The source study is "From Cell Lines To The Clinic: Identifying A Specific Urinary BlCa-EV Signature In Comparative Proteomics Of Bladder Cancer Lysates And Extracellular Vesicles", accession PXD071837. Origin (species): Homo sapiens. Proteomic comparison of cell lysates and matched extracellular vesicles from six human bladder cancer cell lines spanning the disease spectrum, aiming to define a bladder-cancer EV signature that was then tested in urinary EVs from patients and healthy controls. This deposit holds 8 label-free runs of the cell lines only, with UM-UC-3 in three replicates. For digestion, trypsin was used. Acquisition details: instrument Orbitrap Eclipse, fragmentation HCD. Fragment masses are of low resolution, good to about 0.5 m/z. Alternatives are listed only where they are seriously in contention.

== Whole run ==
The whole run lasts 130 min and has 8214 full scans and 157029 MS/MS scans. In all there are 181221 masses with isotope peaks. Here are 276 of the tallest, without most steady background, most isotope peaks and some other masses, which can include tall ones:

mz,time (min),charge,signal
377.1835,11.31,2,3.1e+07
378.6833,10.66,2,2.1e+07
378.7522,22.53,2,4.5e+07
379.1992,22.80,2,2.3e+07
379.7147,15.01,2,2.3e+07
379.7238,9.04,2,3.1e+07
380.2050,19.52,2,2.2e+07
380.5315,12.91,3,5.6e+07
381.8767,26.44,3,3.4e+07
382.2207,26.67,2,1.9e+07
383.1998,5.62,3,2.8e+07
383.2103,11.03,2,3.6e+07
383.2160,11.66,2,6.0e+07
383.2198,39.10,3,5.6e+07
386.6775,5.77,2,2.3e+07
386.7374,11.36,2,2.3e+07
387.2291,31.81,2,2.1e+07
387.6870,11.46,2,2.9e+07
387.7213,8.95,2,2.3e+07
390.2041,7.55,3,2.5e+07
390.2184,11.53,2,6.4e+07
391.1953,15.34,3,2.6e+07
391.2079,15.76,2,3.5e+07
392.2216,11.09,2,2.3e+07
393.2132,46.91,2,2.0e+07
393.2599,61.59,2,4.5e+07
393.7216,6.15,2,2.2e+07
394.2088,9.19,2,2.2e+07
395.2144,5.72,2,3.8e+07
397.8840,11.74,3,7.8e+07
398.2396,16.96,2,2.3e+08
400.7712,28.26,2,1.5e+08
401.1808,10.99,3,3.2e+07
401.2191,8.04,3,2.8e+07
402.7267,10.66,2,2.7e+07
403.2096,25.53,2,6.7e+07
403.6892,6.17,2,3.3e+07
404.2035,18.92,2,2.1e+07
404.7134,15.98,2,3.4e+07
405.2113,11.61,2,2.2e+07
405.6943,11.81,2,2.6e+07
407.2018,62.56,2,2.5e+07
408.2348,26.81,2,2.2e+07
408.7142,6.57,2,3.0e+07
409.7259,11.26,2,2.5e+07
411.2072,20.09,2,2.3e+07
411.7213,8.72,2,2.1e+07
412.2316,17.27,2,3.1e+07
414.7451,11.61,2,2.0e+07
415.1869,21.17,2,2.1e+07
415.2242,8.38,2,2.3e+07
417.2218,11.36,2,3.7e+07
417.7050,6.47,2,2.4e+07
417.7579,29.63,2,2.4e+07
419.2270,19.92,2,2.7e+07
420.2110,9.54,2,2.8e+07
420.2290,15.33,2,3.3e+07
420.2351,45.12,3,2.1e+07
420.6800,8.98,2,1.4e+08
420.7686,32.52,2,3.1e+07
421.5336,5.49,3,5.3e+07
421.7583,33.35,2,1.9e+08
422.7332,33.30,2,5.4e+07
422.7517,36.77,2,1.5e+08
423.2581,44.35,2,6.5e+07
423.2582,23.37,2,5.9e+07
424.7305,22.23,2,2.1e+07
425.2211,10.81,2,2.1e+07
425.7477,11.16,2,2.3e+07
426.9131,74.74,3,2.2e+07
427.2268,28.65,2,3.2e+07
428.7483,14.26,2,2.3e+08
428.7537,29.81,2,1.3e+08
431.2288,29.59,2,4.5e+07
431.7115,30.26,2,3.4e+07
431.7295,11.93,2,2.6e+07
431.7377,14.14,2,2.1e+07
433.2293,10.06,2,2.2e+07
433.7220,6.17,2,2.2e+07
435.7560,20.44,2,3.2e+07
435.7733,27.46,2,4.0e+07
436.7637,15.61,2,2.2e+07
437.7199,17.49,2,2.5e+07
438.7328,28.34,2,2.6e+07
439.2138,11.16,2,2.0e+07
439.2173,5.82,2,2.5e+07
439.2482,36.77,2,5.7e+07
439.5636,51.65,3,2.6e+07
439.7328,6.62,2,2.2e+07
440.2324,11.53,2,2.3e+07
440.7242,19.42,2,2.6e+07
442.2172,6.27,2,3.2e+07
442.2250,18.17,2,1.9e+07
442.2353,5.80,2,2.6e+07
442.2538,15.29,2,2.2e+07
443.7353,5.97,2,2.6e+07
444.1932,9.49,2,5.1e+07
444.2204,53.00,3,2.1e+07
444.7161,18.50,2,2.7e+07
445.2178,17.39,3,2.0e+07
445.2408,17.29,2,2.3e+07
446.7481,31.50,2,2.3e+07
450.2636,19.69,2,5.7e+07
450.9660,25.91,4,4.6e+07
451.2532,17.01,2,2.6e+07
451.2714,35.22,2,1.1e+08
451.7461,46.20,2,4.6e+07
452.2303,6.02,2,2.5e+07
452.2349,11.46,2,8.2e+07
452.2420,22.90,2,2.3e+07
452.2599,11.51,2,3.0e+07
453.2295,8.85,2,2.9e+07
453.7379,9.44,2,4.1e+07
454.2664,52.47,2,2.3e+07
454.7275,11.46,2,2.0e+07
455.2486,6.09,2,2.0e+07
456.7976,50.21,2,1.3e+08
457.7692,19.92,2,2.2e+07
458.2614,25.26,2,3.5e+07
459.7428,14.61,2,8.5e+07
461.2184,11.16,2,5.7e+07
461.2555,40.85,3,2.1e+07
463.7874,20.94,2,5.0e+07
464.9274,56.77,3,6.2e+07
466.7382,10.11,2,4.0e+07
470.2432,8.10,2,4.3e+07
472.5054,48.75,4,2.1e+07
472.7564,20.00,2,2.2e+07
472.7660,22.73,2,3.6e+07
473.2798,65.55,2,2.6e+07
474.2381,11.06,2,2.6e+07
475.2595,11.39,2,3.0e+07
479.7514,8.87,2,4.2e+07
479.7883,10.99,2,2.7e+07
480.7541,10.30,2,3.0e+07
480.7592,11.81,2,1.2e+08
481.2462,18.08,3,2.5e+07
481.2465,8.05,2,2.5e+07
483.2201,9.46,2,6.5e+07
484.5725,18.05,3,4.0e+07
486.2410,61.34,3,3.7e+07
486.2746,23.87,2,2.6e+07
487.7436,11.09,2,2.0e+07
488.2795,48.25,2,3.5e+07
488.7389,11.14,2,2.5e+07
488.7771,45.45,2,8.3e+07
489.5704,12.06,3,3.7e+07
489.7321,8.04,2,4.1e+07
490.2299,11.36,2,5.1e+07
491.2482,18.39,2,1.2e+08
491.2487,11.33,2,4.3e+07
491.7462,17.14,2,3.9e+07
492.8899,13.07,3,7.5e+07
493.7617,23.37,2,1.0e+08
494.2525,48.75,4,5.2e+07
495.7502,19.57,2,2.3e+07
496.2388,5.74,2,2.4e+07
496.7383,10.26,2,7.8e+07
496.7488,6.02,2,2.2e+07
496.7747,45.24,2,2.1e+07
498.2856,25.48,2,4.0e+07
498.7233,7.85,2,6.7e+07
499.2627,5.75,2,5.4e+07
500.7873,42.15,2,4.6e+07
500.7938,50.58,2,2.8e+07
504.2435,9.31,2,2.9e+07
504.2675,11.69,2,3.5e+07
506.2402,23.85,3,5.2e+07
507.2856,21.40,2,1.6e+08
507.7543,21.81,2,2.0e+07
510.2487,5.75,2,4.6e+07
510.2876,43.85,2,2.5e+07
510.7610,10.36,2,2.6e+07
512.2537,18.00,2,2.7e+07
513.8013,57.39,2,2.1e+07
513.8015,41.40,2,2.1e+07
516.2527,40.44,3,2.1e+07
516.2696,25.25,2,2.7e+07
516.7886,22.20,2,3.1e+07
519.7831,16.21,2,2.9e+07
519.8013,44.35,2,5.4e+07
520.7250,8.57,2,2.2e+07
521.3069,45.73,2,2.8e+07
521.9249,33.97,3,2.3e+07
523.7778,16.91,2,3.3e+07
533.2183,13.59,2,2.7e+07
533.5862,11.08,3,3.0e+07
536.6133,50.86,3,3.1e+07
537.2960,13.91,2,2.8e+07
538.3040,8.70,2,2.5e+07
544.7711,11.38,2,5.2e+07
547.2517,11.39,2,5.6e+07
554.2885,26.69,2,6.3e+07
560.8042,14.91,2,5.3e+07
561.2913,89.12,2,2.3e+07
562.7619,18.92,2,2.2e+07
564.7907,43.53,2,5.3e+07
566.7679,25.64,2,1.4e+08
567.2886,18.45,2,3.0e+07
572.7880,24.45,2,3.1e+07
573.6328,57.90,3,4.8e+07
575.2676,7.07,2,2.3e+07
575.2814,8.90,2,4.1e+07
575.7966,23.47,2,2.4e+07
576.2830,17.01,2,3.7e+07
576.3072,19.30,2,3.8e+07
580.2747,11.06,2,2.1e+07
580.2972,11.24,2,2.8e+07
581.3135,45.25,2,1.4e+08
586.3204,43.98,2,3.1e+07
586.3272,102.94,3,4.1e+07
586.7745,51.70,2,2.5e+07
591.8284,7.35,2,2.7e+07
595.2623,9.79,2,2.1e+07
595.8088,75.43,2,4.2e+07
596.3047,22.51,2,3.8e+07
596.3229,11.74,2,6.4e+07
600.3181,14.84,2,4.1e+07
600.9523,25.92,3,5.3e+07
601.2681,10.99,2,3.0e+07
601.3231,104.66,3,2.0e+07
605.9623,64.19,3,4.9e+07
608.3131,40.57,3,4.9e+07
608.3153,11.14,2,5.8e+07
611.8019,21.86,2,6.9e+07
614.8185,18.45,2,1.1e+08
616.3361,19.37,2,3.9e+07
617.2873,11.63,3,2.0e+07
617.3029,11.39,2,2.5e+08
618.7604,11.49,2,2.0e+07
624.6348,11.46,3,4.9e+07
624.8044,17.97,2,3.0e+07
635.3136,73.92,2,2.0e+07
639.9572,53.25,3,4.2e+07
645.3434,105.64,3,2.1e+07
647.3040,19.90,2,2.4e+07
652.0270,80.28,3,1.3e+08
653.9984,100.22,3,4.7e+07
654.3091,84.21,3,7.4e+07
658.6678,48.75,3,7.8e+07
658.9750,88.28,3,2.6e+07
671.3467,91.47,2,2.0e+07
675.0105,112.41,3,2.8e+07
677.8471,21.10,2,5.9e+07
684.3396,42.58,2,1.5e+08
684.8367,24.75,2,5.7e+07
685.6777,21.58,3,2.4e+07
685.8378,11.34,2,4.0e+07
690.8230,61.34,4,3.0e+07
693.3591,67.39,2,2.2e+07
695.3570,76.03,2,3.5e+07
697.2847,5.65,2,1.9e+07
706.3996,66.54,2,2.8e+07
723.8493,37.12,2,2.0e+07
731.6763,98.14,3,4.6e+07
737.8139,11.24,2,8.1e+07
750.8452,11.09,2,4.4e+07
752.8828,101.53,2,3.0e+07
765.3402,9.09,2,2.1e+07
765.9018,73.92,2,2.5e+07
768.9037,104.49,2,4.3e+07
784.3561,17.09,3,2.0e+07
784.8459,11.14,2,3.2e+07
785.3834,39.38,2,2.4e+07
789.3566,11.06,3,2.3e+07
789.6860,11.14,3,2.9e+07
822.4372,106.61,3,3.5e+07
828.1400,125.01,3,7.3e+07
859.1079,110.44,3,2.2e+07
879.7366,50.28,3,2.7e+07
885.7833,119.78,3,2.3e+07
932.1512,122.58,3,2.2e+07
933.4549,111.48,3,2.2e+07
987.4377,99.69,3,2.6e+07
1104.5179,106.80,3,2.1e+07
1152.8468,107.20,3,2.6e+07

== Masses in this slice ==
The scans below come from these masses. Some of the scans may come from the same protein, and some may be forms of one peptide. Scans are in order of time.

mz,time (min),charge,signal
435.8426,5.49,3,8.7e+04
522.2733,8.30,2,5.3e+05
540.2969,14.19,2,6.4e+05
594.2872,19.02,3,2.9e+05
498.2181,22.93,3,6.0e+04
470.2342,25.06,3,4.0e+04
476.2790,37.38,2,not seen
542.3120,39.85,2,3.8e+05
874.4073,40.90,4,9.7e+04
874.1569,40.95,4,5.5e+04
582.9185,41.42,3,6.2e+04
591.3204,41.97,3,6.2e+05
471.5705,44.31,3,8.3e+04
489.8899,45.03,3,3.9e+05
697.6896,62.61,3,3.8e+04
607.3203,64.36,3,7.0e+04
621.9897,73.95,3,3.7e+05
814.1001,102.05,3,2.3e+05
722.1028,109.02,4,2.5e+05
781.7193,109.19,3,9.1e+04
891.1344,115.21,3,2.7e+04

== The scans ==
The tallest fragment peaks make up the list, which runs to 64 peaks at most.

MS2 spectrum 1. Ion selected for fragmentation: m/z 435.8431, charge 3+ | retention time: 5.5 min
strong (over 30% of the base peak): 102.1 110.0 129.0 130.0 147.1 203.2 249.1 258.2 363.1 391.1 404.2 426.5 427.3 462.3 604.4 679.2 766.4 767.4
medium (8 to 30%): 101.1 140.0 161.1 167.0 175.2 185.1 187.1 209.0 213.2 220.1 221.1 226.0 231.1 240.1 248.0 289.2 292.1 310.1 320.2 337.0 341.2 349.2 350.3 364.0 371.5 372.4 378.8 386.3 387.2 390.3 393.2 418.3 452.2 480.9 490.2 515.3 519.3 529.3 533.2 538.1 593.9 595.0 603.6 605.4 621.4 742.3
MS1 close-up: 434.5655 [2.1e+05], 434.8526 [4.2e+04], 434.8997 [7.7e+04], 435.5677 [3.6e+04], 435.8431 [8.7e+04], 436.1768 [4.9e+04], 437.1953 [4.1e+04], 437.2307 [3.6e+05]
Likeliest peptide: TEDGHSC(cam)GASRE (prob. 0.99)
Annotated peaks:
- Imm-H, 110.0
- a2, 203.2
- b2, 231.1
- y3, 391.1
- y8^2, 452.2
- y4, 462.3
- y9^2, 480.9
- y5, 519.3
- y6, 679.2
- y7, 766.4
- y7 isotope, 767.4

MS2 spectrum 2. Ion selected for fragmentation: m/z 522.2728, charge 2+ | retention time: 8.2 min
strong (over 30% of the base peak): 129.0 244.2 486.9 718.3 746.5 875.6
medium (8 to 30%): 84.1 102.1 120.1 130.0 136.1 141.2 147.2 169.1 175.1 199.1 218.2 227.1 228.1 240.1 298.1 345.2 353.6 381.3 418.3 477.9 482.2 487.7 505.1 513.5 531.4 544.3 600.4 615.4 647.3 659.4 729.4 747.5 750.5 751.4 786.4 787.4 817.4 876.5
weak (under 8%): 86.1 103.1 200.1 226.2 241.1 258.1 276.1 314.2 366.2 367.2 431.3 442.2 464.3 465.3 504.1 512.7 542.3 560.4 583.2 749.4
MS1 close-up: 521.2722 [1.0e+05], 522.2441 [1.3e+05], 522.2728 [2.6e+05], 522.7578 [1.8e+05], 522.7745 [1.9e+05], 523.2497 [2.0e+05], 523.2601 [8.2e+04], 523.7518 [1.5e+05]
Likeliest peptide: APESQSVTPK (prob. 0.99)
Annotated peaks:
- y1-18, 129.0
- a2, 141.2
- y1, 147.2
- b2, 169.1
- y2-18, 226.2
- y2, 244.2
- b3, 298.1
- y3, 345.2
- b4-18, 367.2
- y9^2, 486.9
- precursor-18^2, 513.5
- y5, 531.4
- b6-17, 583.2
- b6, 600.4
- y6, 659.4
- y7-17, 729.4
- y7, 746.5
- y7 isotope, 747.5
- y8, 875.6
- y8 isotope, 876.5

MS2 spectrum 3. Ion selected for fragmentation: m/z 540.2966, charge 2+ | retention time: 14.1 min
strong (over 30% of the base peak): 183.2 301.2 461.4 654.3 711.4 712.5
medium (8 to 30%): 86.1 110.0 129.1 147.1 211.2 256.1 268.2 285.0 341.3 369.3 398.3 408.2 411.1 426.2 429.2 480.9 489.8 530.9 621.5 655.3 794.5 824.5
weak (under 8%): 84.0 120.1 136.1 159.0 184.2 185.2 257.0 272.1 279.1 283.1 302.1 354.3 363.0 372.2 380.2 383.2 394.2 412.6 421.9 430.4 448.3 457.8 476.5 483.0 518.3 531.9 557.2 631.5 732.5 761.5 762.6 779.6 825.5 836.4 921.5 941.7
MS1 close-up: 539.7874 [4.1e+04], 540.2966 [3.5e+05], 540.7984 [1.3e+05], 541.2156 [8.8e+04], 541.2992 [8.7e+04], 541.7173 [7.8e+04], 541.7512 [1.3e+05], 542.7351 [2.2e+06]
Likeliest peptide: TGPIGPQGAPGK (prob. 0.99)
Annotated peaks:
- Imm-L/I, 86.1
- y1-18, 129.1
- y1, 147.1
- b2, 159.0
- b3, 256.1
- y6^2, 279.1
- y3-18, 283.1
- y3, 301.2
- a4, 341.3
- y4-18, 354.3
- b4, 369.3
- y4, 372.2
- a5, 398.3
- b5-18, 408.2
- b5, 426.2
- y5, 429.2
- y10^2, 461.4
- y11^2, 489.8
- y7, 654.3
- y7 isotope, 655.3
- y8, 711.4
- y8 isotope, 712.5
- b9-18, 761.5
- y9, 824.5
- y9 isotope, 825.5
- y10, 921.5

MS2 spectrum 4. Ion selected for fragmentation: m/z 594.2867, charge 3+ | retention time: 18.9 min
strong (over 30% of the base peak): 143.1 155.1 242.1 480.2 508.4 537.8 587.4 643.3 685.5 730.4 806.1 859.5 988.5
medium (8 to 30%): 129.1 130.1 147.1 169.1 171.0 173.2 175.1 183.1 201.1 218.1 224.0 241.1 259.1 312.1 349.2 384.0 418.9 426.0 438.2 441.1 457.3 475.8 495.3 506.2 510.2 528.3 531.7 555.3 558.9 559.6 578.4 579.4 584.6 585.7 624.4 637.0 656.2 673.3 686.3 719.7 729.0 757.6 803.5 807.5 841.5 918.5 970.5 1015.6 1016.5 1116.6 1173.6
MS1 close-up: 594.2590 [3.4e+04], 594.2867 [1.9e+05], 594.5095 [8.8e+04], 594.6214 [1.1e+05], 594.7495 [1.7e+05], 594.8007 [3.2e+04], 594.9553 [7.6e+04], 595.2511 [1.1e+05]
Likeliest peptide: AVPGSPVGPSTSTHSEDR (prob. 0.98)
Annotated peaks:
- a2, 143.1
- b2, 171.0
- y1, 175.1
- b11^2, 475.8
- y4, 506.2
- y9^2 or b12-18^2, 510.2
- y16^3, 537.8
- y10^2, 558.9
- y11^2, 587.4
- y12^2, 637.0
- y5, 643.3
- y13^2, 685.5
- y14^2, 729.0
- y15^2, 757.6
- y16^2, 806.1
- y10, 1116.6
- y11, 1173.6

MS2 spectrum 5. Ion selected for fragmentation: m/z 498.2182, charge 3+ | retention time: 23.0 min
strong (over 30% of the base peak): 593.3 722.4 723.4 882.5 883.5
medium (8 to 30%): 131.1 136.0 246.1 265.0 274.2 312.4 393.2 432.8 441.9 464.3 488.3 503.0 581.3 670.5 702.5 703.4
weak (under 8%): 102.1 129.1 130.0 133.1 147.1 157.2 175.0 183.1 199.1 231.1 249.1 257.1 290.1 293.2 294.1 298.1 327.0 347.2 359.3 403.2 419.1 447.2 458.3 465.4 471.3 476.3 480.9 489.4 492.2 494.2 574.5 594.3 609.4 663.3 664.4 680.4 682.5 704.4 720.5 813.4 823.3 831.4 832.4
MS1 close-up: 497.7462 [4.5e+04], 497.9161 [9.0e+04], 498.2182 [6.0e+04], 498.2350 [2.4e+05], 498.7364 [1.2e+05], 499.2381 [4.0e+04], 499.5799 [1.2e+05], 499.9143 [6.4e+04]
Likeliest peptide: QFAWHC(cam)SESGQR (prob. 0.90)
Annotated peaks:
- y1, 175.0
- b3, 347.2
- y4, 447.2
- y8^2, 480.9
- y10^2, 609.4
- y6, 663.3
- b5, 670.5
- y7, 823.3

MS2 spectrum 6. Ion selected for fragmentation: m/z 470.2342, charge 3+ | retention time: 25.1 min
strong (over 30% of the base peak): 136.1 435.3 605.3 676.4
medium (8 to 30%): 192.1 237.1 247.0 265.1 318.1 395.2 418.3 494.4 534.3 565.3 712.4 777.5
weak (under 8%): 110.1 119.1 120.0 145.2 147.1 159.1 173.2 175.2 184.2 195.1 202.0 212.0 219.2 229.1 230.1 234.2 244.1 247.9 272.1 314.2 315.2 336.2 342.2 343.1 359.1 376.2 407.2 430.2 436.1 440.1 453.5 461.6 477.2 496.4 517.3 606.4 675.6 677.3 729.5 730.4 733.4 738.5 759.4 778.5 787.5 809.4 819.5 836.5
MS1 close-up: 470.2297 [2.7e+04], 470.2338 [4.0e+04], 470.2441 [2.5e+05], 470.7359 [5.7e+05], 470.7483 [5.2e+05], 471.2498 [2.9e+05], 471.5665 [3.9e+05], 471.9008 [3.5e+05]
Likeliest peptide: LGFPGGFVDTQDR (prob. 0.40)
Annotated peaks:
- Imm-F, 120.0
- y1, 175.2
- b6^2, 265.1
- b3, 318.1
- y3, 418.3
- b7, 676.4
- b7 isotope, 677.3

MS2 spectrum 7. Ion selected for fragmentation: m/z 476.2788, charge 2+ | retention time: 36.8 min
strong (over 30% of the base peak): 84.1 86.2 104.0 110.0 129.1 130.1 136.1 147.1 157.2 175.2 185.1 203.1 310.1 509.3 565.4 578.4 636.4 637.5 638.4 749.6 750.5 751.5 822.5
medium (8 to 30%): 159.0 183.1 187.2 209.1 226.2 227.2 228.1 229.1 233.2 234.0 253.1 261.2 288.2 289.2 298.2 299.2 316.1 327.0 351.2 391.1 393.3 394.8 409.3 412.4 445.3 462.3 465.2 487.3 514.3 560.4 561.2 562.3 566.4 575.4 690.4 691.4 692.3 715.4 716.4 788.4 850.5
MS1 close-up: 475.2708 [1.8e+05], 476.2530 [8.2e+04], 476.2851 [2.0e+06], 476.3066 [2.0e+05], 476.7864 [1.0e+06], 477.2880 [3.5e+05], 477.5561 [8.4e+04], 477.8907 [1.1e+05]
Likeliest peptide: no peptide assigned

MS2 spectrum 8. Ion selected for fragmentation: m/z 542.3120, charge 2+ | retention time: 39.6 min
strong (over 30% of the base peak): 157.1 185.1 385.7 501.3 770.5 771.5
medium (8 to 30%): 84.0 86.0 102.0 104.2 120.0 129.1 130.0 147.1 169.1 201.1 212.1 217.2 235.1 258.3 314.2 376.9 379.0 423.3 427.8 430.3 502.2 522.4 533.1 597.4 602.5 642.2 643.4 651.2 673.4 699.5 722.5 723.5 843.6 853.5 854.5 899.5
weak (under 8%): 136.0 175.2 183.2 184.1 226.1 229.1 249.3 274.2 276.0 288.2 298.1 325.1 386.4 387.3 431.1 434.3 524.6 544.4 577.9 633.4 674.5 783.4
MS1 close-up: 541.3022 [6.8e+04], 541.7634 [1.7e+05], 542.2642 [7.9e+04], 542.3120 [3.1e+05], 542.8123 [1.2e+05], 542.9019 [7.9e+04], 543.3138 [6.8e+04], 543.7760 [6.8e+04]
Likeliest peptide: ALEPATAAALR (prob. 0.99)
Annotated peaks:
- Imm-L/I, 86.0
- a2, 157.1
- y1, 175.2
- b2, 185.1
- y2, 288.2
- b3, 314.2
- y8^2, 385.7
- y4, 430.3
- y4 isotope, 431.1
- y5, 501.3
- y5 isotope, 502.2
- y6, 602.5
- y7, 673.4
- y7 isotope, 674.5
- y8, 770.5
- y8 isotope, 771.5
- y9, 899.5

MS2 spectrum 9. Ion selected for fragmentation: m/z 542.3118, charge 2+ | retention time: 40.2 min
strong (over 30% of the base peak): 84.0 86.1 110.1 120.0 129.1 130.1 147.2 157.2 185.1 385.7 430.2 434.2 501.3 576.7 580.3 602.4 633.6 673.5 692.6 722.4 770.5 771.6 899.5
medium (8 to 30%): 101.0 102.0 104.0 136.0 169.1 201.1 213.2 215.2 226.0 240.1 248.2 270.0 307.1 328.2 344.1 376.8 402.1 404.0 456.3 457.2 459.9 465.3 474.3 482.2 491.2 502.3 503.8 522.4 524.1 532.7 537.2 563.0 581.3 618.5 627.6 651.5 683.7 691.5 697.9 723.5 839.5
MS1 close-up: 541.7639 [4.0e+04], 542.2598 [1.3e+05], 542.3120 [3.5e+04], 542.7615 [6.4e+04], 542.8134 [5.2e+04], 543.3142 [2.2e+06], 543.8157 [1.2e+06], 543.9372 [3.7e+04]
The same precursor as scan 8. Recurring here: that scan's b2, y4, y5, y6, y7, y8, y8^2 and y9.
Likeliest peptide: ALEPATAAALR (prob. 0.99)
Annotated peaks:
- Imm-L/I, 86.1
- a2, 157.2
- b2, 185.1
- y8^2, 385.7
- y4, 430.2
- b5, 482.2
- y5, 501.3
- y6, 602.4
- y7, 673.5
- y8, 770.5
- y9, 899.5

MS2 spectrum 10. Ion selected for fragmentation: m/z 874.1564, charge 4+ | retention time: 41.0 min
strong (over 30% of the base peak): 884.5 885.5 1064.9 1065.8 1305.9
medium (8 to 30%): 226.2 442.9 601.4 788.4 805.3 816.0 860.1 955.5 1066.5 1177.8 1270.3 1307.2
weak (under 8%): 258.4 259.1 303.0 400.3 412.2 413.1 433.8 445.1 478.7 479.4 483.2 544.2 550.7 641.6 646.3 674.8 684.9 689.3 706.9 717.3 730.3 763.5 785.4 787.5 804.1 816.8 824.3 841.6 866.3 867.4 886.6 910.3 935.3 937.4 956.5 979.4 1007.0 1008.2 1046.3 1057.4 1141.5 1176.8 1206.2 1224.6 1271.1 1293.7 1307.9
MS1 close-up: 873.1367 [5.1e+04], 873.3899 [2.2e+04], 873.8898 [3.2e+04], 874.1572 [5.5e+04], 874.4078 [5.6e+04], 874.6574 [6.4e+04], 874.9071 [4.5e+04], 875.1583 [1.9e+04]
Likeliest peptide: SRC(cam)EIAPSSEQEVRPAASGDPQGEAPGEGGSPAGR (prob. 0.99)
Annotated peaks:
- b2-18, 226.2
- y4, 400.3
- y10^2, 442.9
- y7, 601.4
- b5, 646.3
- y9, 787.5
- y10, 884.5
- y10 isotope, 885.5
- y11, 955.5
- b19^2, 1007.0
- b20^2 or b32^3, 1064.9
- y13, 1141.5
- b24^2, 1270.3
- b25^2, 1305.9

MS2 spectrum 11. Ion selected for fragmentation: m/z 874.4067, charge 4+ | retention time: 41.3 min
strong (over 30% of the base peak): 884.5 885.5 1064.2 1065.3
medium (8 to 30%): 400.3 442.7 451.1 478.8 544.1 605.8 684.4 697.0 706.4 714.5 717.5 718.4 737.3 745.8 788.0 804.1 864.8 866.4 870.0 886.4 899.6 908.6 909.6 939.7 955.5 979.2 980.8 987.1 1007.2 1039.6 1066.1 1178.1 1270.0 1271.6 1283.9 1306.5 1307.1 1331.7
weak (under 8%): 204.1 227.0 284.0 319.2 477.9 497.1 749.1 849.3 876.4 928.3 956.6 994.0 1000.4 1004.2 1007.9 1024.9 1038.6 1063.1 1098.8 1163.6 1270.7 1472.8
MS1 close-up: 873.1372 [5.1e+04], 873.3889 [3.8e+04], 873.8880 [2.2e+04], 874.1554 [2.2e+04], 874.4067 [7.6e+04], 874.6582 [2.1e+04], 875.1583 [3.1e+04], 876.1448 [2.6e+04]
Likeliest peptide: SRC(cam)EIAPSSEQEVRPAASGDPQGEAPGEGGSPAGR picked at isotope +1 (prob. 0.85)
Annotated peaks:
- b2-17, 227.0
- y4, 400.3
- b8^2, 451.1
- b6, 717.5
- b6 isotope, 718.4
- b13^2, 737.3
- y19^2, 849.3
- y10-18, 866.4
- precursor-18^4, 870.0
- y10, 884.5
- y10 isotope, 885.5
- b16^2, 899.6
- y11, 955.5
- y11 isotope, 956.6
- b19^2, 1007.2
- b20^2, 1064.2
- b24^2, 1270.0
- y28-18^2, 1331.7

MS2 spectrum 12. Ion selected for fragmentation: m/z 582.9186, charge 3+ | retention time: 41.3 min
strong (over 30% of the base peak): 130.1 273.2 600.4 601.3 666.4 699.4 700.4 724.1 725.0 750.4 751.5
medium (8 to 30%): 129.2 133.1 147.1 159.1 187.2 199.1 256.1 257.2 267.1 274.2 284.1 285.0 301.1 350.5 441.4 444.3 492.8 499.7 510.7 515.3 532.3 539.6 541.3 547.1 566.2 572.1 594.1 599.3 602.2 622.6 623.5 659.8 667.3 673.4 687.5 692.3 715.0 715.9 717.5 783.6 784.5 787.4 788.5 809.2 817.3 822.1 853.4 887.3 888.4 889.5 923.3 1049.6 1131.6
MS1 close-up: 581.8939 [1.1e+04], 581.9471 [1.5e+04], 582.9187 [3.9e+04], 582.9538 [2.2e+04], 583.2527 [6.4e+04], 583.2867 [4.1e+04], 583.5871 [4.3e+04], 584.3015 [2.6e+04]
Likeliest peptide: NWDSLDEHGVC(cam)TADK (prob. 0.99)
Annotated peaks:
- y1-18, 129.2
- y1-17, 130.1
- y1, 147.1
- Imm-W, 159.1
- a2, 273.2
- b2-17, 284.1
- b2, 301.1
- y8^2, 444.3
- b8^2 or y9-18^2, 499.7
- y10^2, 566.2
- y5, 594.1
- b5-17, 599.3
- y11^2, 622.6
- y12^2, 666.4
- y13^2, 724.1
- y7, 750.4
- y14^2, 817.3
- y8, 887.3
- y10, 1131.6

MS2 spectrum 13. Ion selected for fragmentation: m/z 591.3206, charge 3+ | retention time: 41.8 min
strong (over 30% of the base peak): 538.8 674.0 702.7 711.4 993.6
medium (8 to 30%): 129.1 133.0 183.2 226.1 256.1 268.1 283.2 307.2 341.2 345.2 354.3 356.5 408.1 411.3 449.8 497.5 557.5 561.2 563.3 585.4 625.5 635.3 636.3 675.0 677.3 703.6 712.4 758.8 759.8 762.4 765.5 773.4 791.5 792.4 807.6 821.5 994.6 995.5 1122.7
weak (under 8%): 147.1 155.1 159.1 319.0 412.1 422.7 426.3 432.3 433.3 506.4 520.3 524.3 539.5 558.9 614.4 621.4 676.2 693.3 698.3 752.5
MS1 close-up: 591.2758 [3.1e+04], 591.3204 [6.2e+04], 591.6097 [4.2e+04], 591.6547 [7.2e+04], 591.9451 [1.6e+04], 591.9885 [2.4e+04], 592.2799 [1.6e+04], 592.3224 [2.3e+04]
Relative to scan 3, this peptide measures about 692.36 Da heavier. The peaks in common include scan 3's b2, b3 and b5. Moved by the same mass, divided by the ion's charge: that scan's y3 to 993.6 (y10 here), y6^2 to 625.5 (y13^2 here), y10^2 to 807.6 (y17^2 here).
Likeliest peptide: TGPIGPQGAPGKPGPDGLR (prob. 0.99)
Annotated peaks:
- b2, 159.1
- b3, 256.1
- a4, 341.2
- y3, 345.2
- b5-18, 408.1
- b5, 426.3
- y14^3, 449.8
- y10^2, 497.5
- y17^3, 538.8
- y5, 557.5
- y12^2, 561.2
- precursor-18^3, 585.4
- y6, 614.4
- y13^2, 625.5
- y14^2, 674.0
- y15^2, 702.7
- y7, 711.4
- y7 isotope, 712.4
- y16^2, 758.8
- y17^2, 807.6
- y8-18, 821.5
- y10, 993.6
- y10 isotope, 994.6

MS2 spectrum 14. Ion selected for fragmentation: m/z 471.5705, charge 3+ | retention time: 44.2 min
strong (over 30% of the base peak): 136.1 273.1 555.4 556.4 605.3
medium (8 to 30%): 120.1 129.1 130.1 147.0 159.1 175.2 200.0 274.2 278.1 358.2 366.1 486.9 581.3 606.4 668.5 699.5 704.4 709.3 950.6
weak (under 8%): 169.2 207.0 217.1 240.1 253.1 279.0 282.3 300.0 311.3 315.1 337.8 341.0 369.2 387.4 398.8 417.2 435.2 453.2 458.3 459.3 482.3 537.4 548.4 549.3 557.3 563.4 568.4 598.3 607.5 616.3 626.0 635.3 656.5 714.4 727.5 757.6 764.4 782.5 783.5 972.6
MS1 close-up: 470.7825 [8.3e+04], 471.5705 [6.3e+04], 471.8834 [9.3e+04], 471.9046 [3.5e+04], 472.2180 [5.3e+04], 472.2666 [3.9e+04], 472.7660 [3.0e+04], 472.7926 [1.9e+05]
Likeliest peptide: DHLSQQVGMLER (prob. 0.99)
Annotated peaks:
- y1, 175.2
- b2, 253.1
- b3, 366.1
- y3, 417.2
- b4-18, 435.2
- b4, 453.2
- y4, 548.4
- b10^2, 555.4
- b5-18, 563.4
- y5, 605.3
- y5 isotope, 606.4
- y6, 704.4
- b6, 709.3

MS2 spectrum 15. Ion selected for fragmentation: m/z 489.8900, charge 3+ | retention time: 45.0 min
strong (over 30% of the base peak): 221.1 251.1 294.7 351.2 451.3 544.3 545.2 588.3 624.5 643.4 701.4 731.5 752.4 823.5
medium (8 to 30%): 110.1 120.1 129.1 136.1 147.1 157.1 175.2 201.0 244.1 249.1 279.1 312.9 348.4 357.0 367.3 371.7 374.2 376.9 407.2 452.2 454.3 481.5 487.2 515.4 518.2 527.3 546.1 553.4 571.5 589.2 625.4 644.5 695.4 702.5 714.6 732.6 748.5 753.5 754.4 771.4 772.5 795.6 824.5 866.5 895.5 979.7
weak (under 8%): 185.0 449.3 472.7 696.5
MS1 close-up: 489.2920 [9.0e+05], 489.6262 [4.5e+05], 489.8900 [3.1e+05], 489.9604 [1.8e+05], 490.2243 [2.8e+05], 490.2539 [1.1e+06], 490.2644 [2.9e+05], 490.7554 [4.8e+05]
Likeliest peptide: RDC(cam)NPEVSESFK (prob. 0.85)
Annotated peaks:
- Imm-F, 120.1
- a1 or y1-18, 129.1
- y1, 147.1
- a2, 244.1
- b9^2, 544.3
- b5, 643.4
- b5 isotope, 644.5

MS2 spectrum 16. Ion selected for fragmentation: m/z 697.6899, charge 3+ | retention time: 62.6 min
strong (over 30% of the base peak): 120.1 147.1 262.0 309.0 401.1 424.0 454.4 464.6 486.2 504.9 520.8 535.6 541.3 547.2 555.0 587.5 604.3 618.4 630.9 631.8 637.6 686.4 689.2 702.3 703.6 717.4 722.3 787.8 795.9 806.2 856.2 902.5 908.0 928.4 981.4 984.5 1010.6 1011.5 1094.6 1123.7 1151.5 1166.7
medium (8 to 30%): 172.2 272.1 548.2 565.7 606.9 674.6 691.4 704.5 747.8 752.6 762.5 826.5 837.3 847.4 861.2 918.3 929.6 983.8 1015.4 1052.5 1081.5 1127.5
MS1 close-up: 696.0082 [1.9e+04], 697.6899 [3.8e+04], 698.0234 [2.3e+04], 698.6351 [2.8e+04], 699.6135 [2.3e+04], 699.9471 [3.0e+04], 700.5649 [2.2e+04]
Likeliest peptide: RMETALPGPGPPAVGPSAEEK (prob. 0.90)
Annotated peaks:
- y1, 147.1
- y11^2, 541.3
- y13^2, 618.4
- b6, 702.3
- y7, 717.4
- y17^2, 787.8
- b8, 856.2
- y19^2, 902.5
- y10, 984.5
- b10, 1010.6
- y11, 1081.5

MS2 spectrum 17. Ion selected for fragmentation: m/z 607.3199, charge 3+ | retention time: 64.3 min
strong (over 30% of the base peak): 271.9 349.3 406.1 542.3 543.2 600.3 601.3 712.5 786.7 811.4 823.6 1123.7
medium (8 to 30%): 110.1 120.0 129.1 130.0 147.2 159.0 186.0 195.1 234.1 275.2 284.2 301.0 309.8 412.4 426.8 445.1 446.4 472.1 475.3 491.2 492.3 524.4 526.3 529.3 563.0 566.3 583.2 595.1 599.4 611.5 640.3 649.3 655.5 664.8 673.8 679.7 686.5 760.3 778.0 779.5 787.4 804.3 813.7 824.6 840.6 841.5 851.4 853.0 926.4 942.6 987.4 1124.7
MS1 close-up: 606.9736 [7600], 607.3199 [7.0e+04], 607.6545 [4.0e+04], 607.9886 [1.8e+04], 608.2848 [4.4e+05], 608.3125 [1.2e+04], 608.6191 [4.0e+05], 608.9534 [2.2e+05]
Likeliest peptide: GHPGPPGPPGEQGLPGLAGK (prob. 0.99)
Annotated peaks:
- Imm-H, 110.1
- y1, 147.2
- b2, 195.1
- y6^2, 271.9
- y3, 275.2
- b7^2, 301.0
- b4 or b8^2, 349.3
- y5, 445.1
- b11^2, 491.2
- y6-18, 524.4
- y6, 542.3
- y6 isotope, 543.2
- b7, 600.3
- b14^2, 640.3
- y7, 655.5
- y8, 712.5
- y18^2, 813.7
- y9, 840.6
- b10, 851.4
- y12, 1123.7
- y12 isotope, 1124.7

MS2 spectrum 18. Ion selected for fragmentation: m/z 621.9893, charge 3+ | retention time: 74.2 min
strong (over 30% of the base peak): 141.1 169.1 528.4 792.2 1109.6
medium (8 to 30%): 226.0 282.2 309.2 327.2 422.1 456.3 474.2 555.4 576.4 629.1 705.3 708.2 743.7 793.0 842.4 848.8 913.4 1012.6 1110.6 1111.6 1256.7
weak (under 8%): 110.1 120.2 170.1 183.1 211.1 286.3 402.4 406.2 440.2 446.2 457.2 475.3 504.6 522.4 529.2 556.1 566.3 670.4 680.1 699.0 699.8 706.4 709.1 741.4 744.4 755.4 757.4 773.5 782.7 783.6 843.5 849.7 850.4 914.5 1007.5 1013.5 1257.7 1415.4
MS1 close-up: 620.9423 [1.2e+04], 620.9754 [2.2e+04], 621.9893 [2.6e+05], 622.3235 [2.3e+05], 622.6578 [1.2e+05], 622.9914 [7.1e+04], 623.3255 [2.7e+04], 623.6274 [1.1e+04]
Likeliest peptide: APLPAGTFPVAHEAVAC(cam)R (prob. 0.99)
Annotated peaks:
- Imm-H, 110.1
- Imm-F, 120.2
- a2, 141.1
- b2, 169.1
- b3, 282.2
- y3, 406.2
- y7^2, 422.1
- y15^3, 528.4
- y10^2, 555.4
- y5, 576.4
- y11^2, 629.1
- y12-18^2, 670.4
- y13-18^2, 699.0
- y6, 705.3
- y6 isotope, 706.4
- y13^2, 708.2
- y14^2, 743.7
- b8, 755.4
- y15^2, 792.2
- y7, 842.4
- y7 isotope, 843.5
- y16^2, 848.8
- y8, 913.4
- y8 isotope, 914.5
- y9, 1012.6
- y9 isotope, 1013.5
- y10, 1109.6
- y10 isotope, 1110.6
- y11, 1256.7
- y11 isotope, 1257.7

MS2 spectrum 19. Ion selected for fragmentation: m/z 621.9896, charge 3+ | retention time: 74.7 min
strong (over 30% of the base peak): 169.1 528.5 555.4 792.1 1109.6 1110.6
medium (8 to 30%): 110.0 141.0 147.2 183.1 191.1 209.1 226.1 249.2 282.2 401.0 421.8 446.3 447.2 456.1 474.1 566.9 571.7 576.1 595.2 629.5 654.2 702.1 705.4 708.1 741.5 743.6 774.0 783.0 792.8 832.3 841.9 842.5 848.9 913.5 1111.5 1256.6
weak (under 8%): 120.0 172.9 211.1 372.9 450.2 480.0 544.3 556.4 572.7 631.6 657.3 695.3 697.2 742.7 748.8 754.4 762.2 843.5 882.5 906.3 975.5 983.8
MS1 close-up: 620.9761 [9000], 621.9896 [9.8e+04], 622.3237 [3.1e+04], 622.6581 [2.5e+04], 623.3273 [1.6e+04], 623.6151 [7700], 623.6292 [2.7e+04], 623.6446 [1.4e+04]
Same precursor as scan 18. Recurring here: scan 18's y10, y10^2, y11, y13^2, y14^2, y15^2, y15^3 and y16^2.
Likeliest peptide: APLPAGTFPVAHEAVAC(cam)R (prob. 0.99)
Annotated peaks:
- Imm-H, 110.0
- Imm-F, 120.0
- a2, 141.0
- b2, 169.1
- b3, 282.2
- y7^2, 421.8
- b5, 450.2
- y15^3, 528.5
- y10^2, 555.4
- y5, 576.1
- y6, 705.4
- y13^2, 708.1
- y14^2, 743.6
- y15-18^2, 783.0
- y15^2, 792.1
- y7, 842.5
- y7 isotope, 843.5
- y16^2, 848.9
- y8, 913.5
- y10, 1109.6
- y10 isotope, 1110.6
- y11, 1256.6

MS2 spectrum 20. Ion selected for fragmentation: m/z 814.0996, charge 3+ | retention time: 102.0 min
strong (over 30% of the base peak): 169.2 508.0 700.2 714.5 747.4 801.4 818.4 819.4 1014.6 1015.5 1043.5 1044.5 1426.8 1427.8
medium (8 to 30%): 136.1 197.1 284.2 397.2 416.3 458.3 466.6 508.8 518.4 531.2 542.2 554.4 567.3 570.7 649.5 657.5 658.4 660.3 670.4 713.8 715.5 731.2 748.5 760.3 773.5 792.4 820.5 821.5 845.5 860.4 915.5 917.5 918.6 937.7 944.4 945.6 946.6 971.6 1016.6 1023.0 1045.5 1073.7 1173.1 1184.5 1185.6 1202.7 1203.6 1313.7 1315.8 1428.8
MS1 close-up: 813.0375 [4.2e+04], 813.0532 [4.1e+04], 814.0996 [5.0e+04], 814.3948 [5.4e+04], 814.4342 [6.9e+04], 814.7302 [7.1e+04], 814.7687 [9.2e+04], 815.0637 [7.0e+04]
Likeliest peptide: PGELGLPHPLSTGGLPVASEDGALR (prob. 0.99)
Annotated peaks:
- b3, 284.2
- b4, 397.2
- y4, 416.3
- y10^2, 508.0
- y5, 531.2
- b6, 567.3
- b14^2, 657.5
- y6, 660.3
- b15^2 or y22-18^3, 713.8
- y7, 747.4
- y7 isotope, 748.5
- a8, 773.5
- b8, 801.4
- y8, 818.4
- y8 isotope, 819.4
- y9, 917.5
- y9 isotope, 918.6
- y19^2, 937.7
- y10, 1014.6
- y10 isotope, 1015.5
- y21^2, 1023.0
- b14, 1313.7
- b15, 1426.8
- b15 isotope, 1427.8

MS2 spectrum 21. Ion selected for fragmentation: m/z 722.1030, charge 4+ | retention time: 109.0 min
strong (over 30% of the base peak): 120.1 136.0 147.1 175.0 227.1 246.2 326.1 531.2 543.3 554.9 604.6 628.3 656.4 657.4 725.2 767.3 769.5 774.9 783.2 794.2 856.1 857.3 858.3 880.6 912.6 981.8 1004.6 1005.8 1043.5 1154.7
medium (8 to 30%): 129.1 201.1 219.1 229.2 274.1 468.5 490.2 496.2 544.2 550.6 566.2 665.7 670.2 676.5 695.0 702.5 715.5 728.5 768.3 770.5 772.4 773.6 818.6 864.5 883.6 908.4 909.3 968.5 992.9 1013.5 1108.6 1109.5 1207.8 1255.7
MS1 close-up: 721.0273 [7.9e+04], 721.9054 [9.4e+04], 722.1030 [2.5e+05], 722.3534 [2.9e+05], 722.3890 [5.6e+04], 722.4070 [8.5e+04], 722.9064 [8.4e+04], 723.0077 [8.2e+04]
Likeliest peptide: EKDPEM(ox)LVDLQYSLANSYASTPELR (prob. 0.60) or EKDP(ox)EMLVDLQYSLANSYASTPELR (prob. 0.15) or VSDFGM(ox)ARYVLDDQYTSSSGAKFPVK picked at isotope +1 (prob. 0.10)
Annotated peaks for the first candidate:
- Imm-Y, 136.0
- y1, 175.0
- y4-18, 496.2
- y6, 702.5
- b13^2, 783.2

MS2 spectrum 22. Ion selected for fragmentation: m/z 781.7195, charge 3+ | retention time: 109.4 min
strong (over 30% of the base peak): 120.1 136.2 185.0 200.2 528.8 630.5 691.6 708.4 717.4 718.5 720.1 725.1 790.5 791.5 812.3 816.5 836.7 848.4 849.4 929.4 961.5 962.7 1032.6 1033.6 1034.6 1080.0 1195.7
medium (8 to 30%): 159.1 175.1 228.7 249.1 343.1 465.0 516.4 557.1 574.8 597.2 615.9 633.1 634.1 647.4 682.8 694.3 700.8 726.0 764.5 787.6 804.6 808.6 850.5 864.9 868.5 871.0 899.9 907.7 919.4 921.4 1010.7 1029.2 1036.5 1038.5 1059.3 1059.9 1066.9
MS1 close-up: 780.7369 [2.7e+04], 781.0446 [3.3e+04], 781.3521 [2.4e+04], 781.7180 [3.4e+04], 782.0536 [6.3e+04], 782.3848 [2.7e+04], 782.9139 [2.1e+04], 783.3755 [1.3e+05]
Likeliest peptide: QHGEPGLAQETYALMSDNLLR (prob. 0.90)
Annotated peaks:
- Imm-Y, 136.2
- y1, 175.1
- b2-17, 249.1
- b11^2, 574.8
- y5, 630.5
- b12-18^2, 647.4
- b13-18^2, 682.8
- y6, 717.4
- y6 isotope, 718.5
- b8, 790.5
- y7, 848.4
- y7 isotope, 849.4
- y8, 961.5
- y9, 1032.6
- y10, 1195.7

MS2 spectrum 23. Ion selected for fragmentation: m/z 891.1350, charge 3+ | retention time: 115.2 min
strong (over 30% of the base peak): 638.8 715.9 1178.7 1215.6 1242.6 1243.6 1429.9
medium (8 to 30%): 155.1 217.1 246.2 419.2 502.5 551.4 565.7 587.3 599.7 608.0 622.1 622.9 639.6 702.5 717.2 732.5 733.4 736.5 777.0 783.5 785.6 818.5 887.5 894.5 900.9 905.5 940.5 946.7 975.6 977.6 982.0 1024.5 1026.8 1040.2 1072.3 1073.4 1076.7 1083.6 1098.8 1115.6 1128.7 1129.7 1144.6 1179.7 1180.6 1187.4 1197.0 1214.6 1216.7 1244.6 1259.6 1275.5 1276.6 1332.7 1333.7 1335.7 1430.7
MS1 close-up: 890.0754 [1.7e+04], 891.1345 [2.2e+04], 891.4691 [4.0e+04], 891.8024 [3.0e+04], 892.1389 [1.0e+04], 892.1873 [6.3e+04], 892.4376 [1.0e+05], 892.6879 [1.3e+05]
Likeliest peptide: GPPGRPGLPGADGLPGPPGTMLM(ox)LPFR (prob. 0.70) or GPPGRPGLPGADGLPGPPGTM(ox)LMLPFR (prob. 0.15)
Too few site-determining ions to place the modification firmly.
Annotated peaks for the first candidate:
- b2, 155.1
- y3, 419.2
- b13^2, 565.7
- b14^2, 622.1
- y11^2, 638.8
- b8, 732.5
- b8 isotope, 733.4
- y7-18, 905.5
- b21^2 or b11-17, 940.5
- y8, 1024.5
- b13, 1129.7
- y10, 1178.7
- y10 isotope, 1179.7
- b14, 1242.6
- y25^2, 1259.6
- y11, 1275.5
- y11 isotope, 1276.6
- y12, 1332.7
- y13, 1429.9
- y13 isotope, 1430.7

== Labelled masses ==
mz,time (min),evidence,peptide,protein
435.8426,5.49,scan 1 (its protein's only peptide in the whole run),TEDGHSC(cam)GASRE,RBFA (rests on one peptide)
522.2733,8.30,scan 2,APESQSVTPK,SLC41A3
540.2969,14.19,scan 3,TGPIGPQGAPGK,COL5A1
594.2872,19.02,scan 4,AVPGSPVGPSTSTHSEDR,KLHDC7B
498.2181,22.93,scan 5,QFAWHC(cam)SESGQR,WDFY2
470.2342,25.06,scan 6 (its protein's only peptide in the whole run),LGFPGGFVDTQDR (only a guess),"NUDT16, if the peptide is right (rests on one peptide)"
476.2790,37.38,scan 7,not assigned,-
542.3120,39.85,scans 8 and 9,ALEPATAAALR,KLHDC7B
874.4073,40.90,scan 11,SRC(cam)EIAPSSEQEVRPAASGDPQGEAPGEGGSPAGR picked at isotope +1,KLHDC7B
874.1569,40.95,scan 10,SRC(cam)EIAPSSEQEVRPAASGDPQGEAPGEGGSPAGR,KLHDC7B
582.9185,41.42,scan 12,NWDSLDEHGVC(cam)TADK,TRMU
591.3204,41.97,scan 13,TGPIGPQGAPGKPGPDGLR,COL5A1
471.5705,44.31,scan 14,DHLSQQVGMLER,FYCO1
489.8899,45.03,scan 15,RDC(cam)NPEVSESFK,ITPRID1
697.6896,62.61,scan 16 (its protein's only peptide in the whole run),RMETALPGPGPPAVGPSAEEK,TESK1 (rests on one peptide)
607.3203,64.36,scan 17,GHPGPPGPPGEQGLPGLAGK,COL5A1
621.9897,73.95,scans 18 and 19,APLPAGTFPVAHEAVAC(cam)R,KLHDC7B
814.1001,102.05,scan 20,PGELGLPHPLSTGGLPVASEDGALR,SLC41A3
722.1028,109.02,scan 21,EKDPEM(ox)LVDLQYSLANSYASTPELR (uncertain),"DOCK10, if the peptide is right"
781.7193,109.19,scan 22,QHGEPGLAQETYALMSDNLLR,KLHDC7B
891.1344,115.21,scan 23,GPPGRPGLPGADGLPGPPGTMLM(ox)LPFR (site uncertain),COL5A1 (or a close relative)

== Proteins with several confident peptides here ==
- Scans 2 and 20: 2 peptides of Solute carrier family 41 member 3 (SLC41A3, Q96GZ6). These scans cover residues 17-51 of its 507 residues.
- Scans 3, 13, 17 and 23: 4 peptides of Collagen alpha-1(V) chain (COL5A1, P20908). These scans cover residues 499-525, 1015-1034 and 1422-1440 of its 1838 residues. 1 of the peptides could also come from a close relative.
- Scans 4, 8, 9, 10, 11, 18, 19 and 22: 5 peptides of Kelch domain-containing protein 7B (KLHDC7B, Q96G42). These scans cover residues 21-38, 134-168, 205-215, 232-252 and 432-449 of its 594 residues.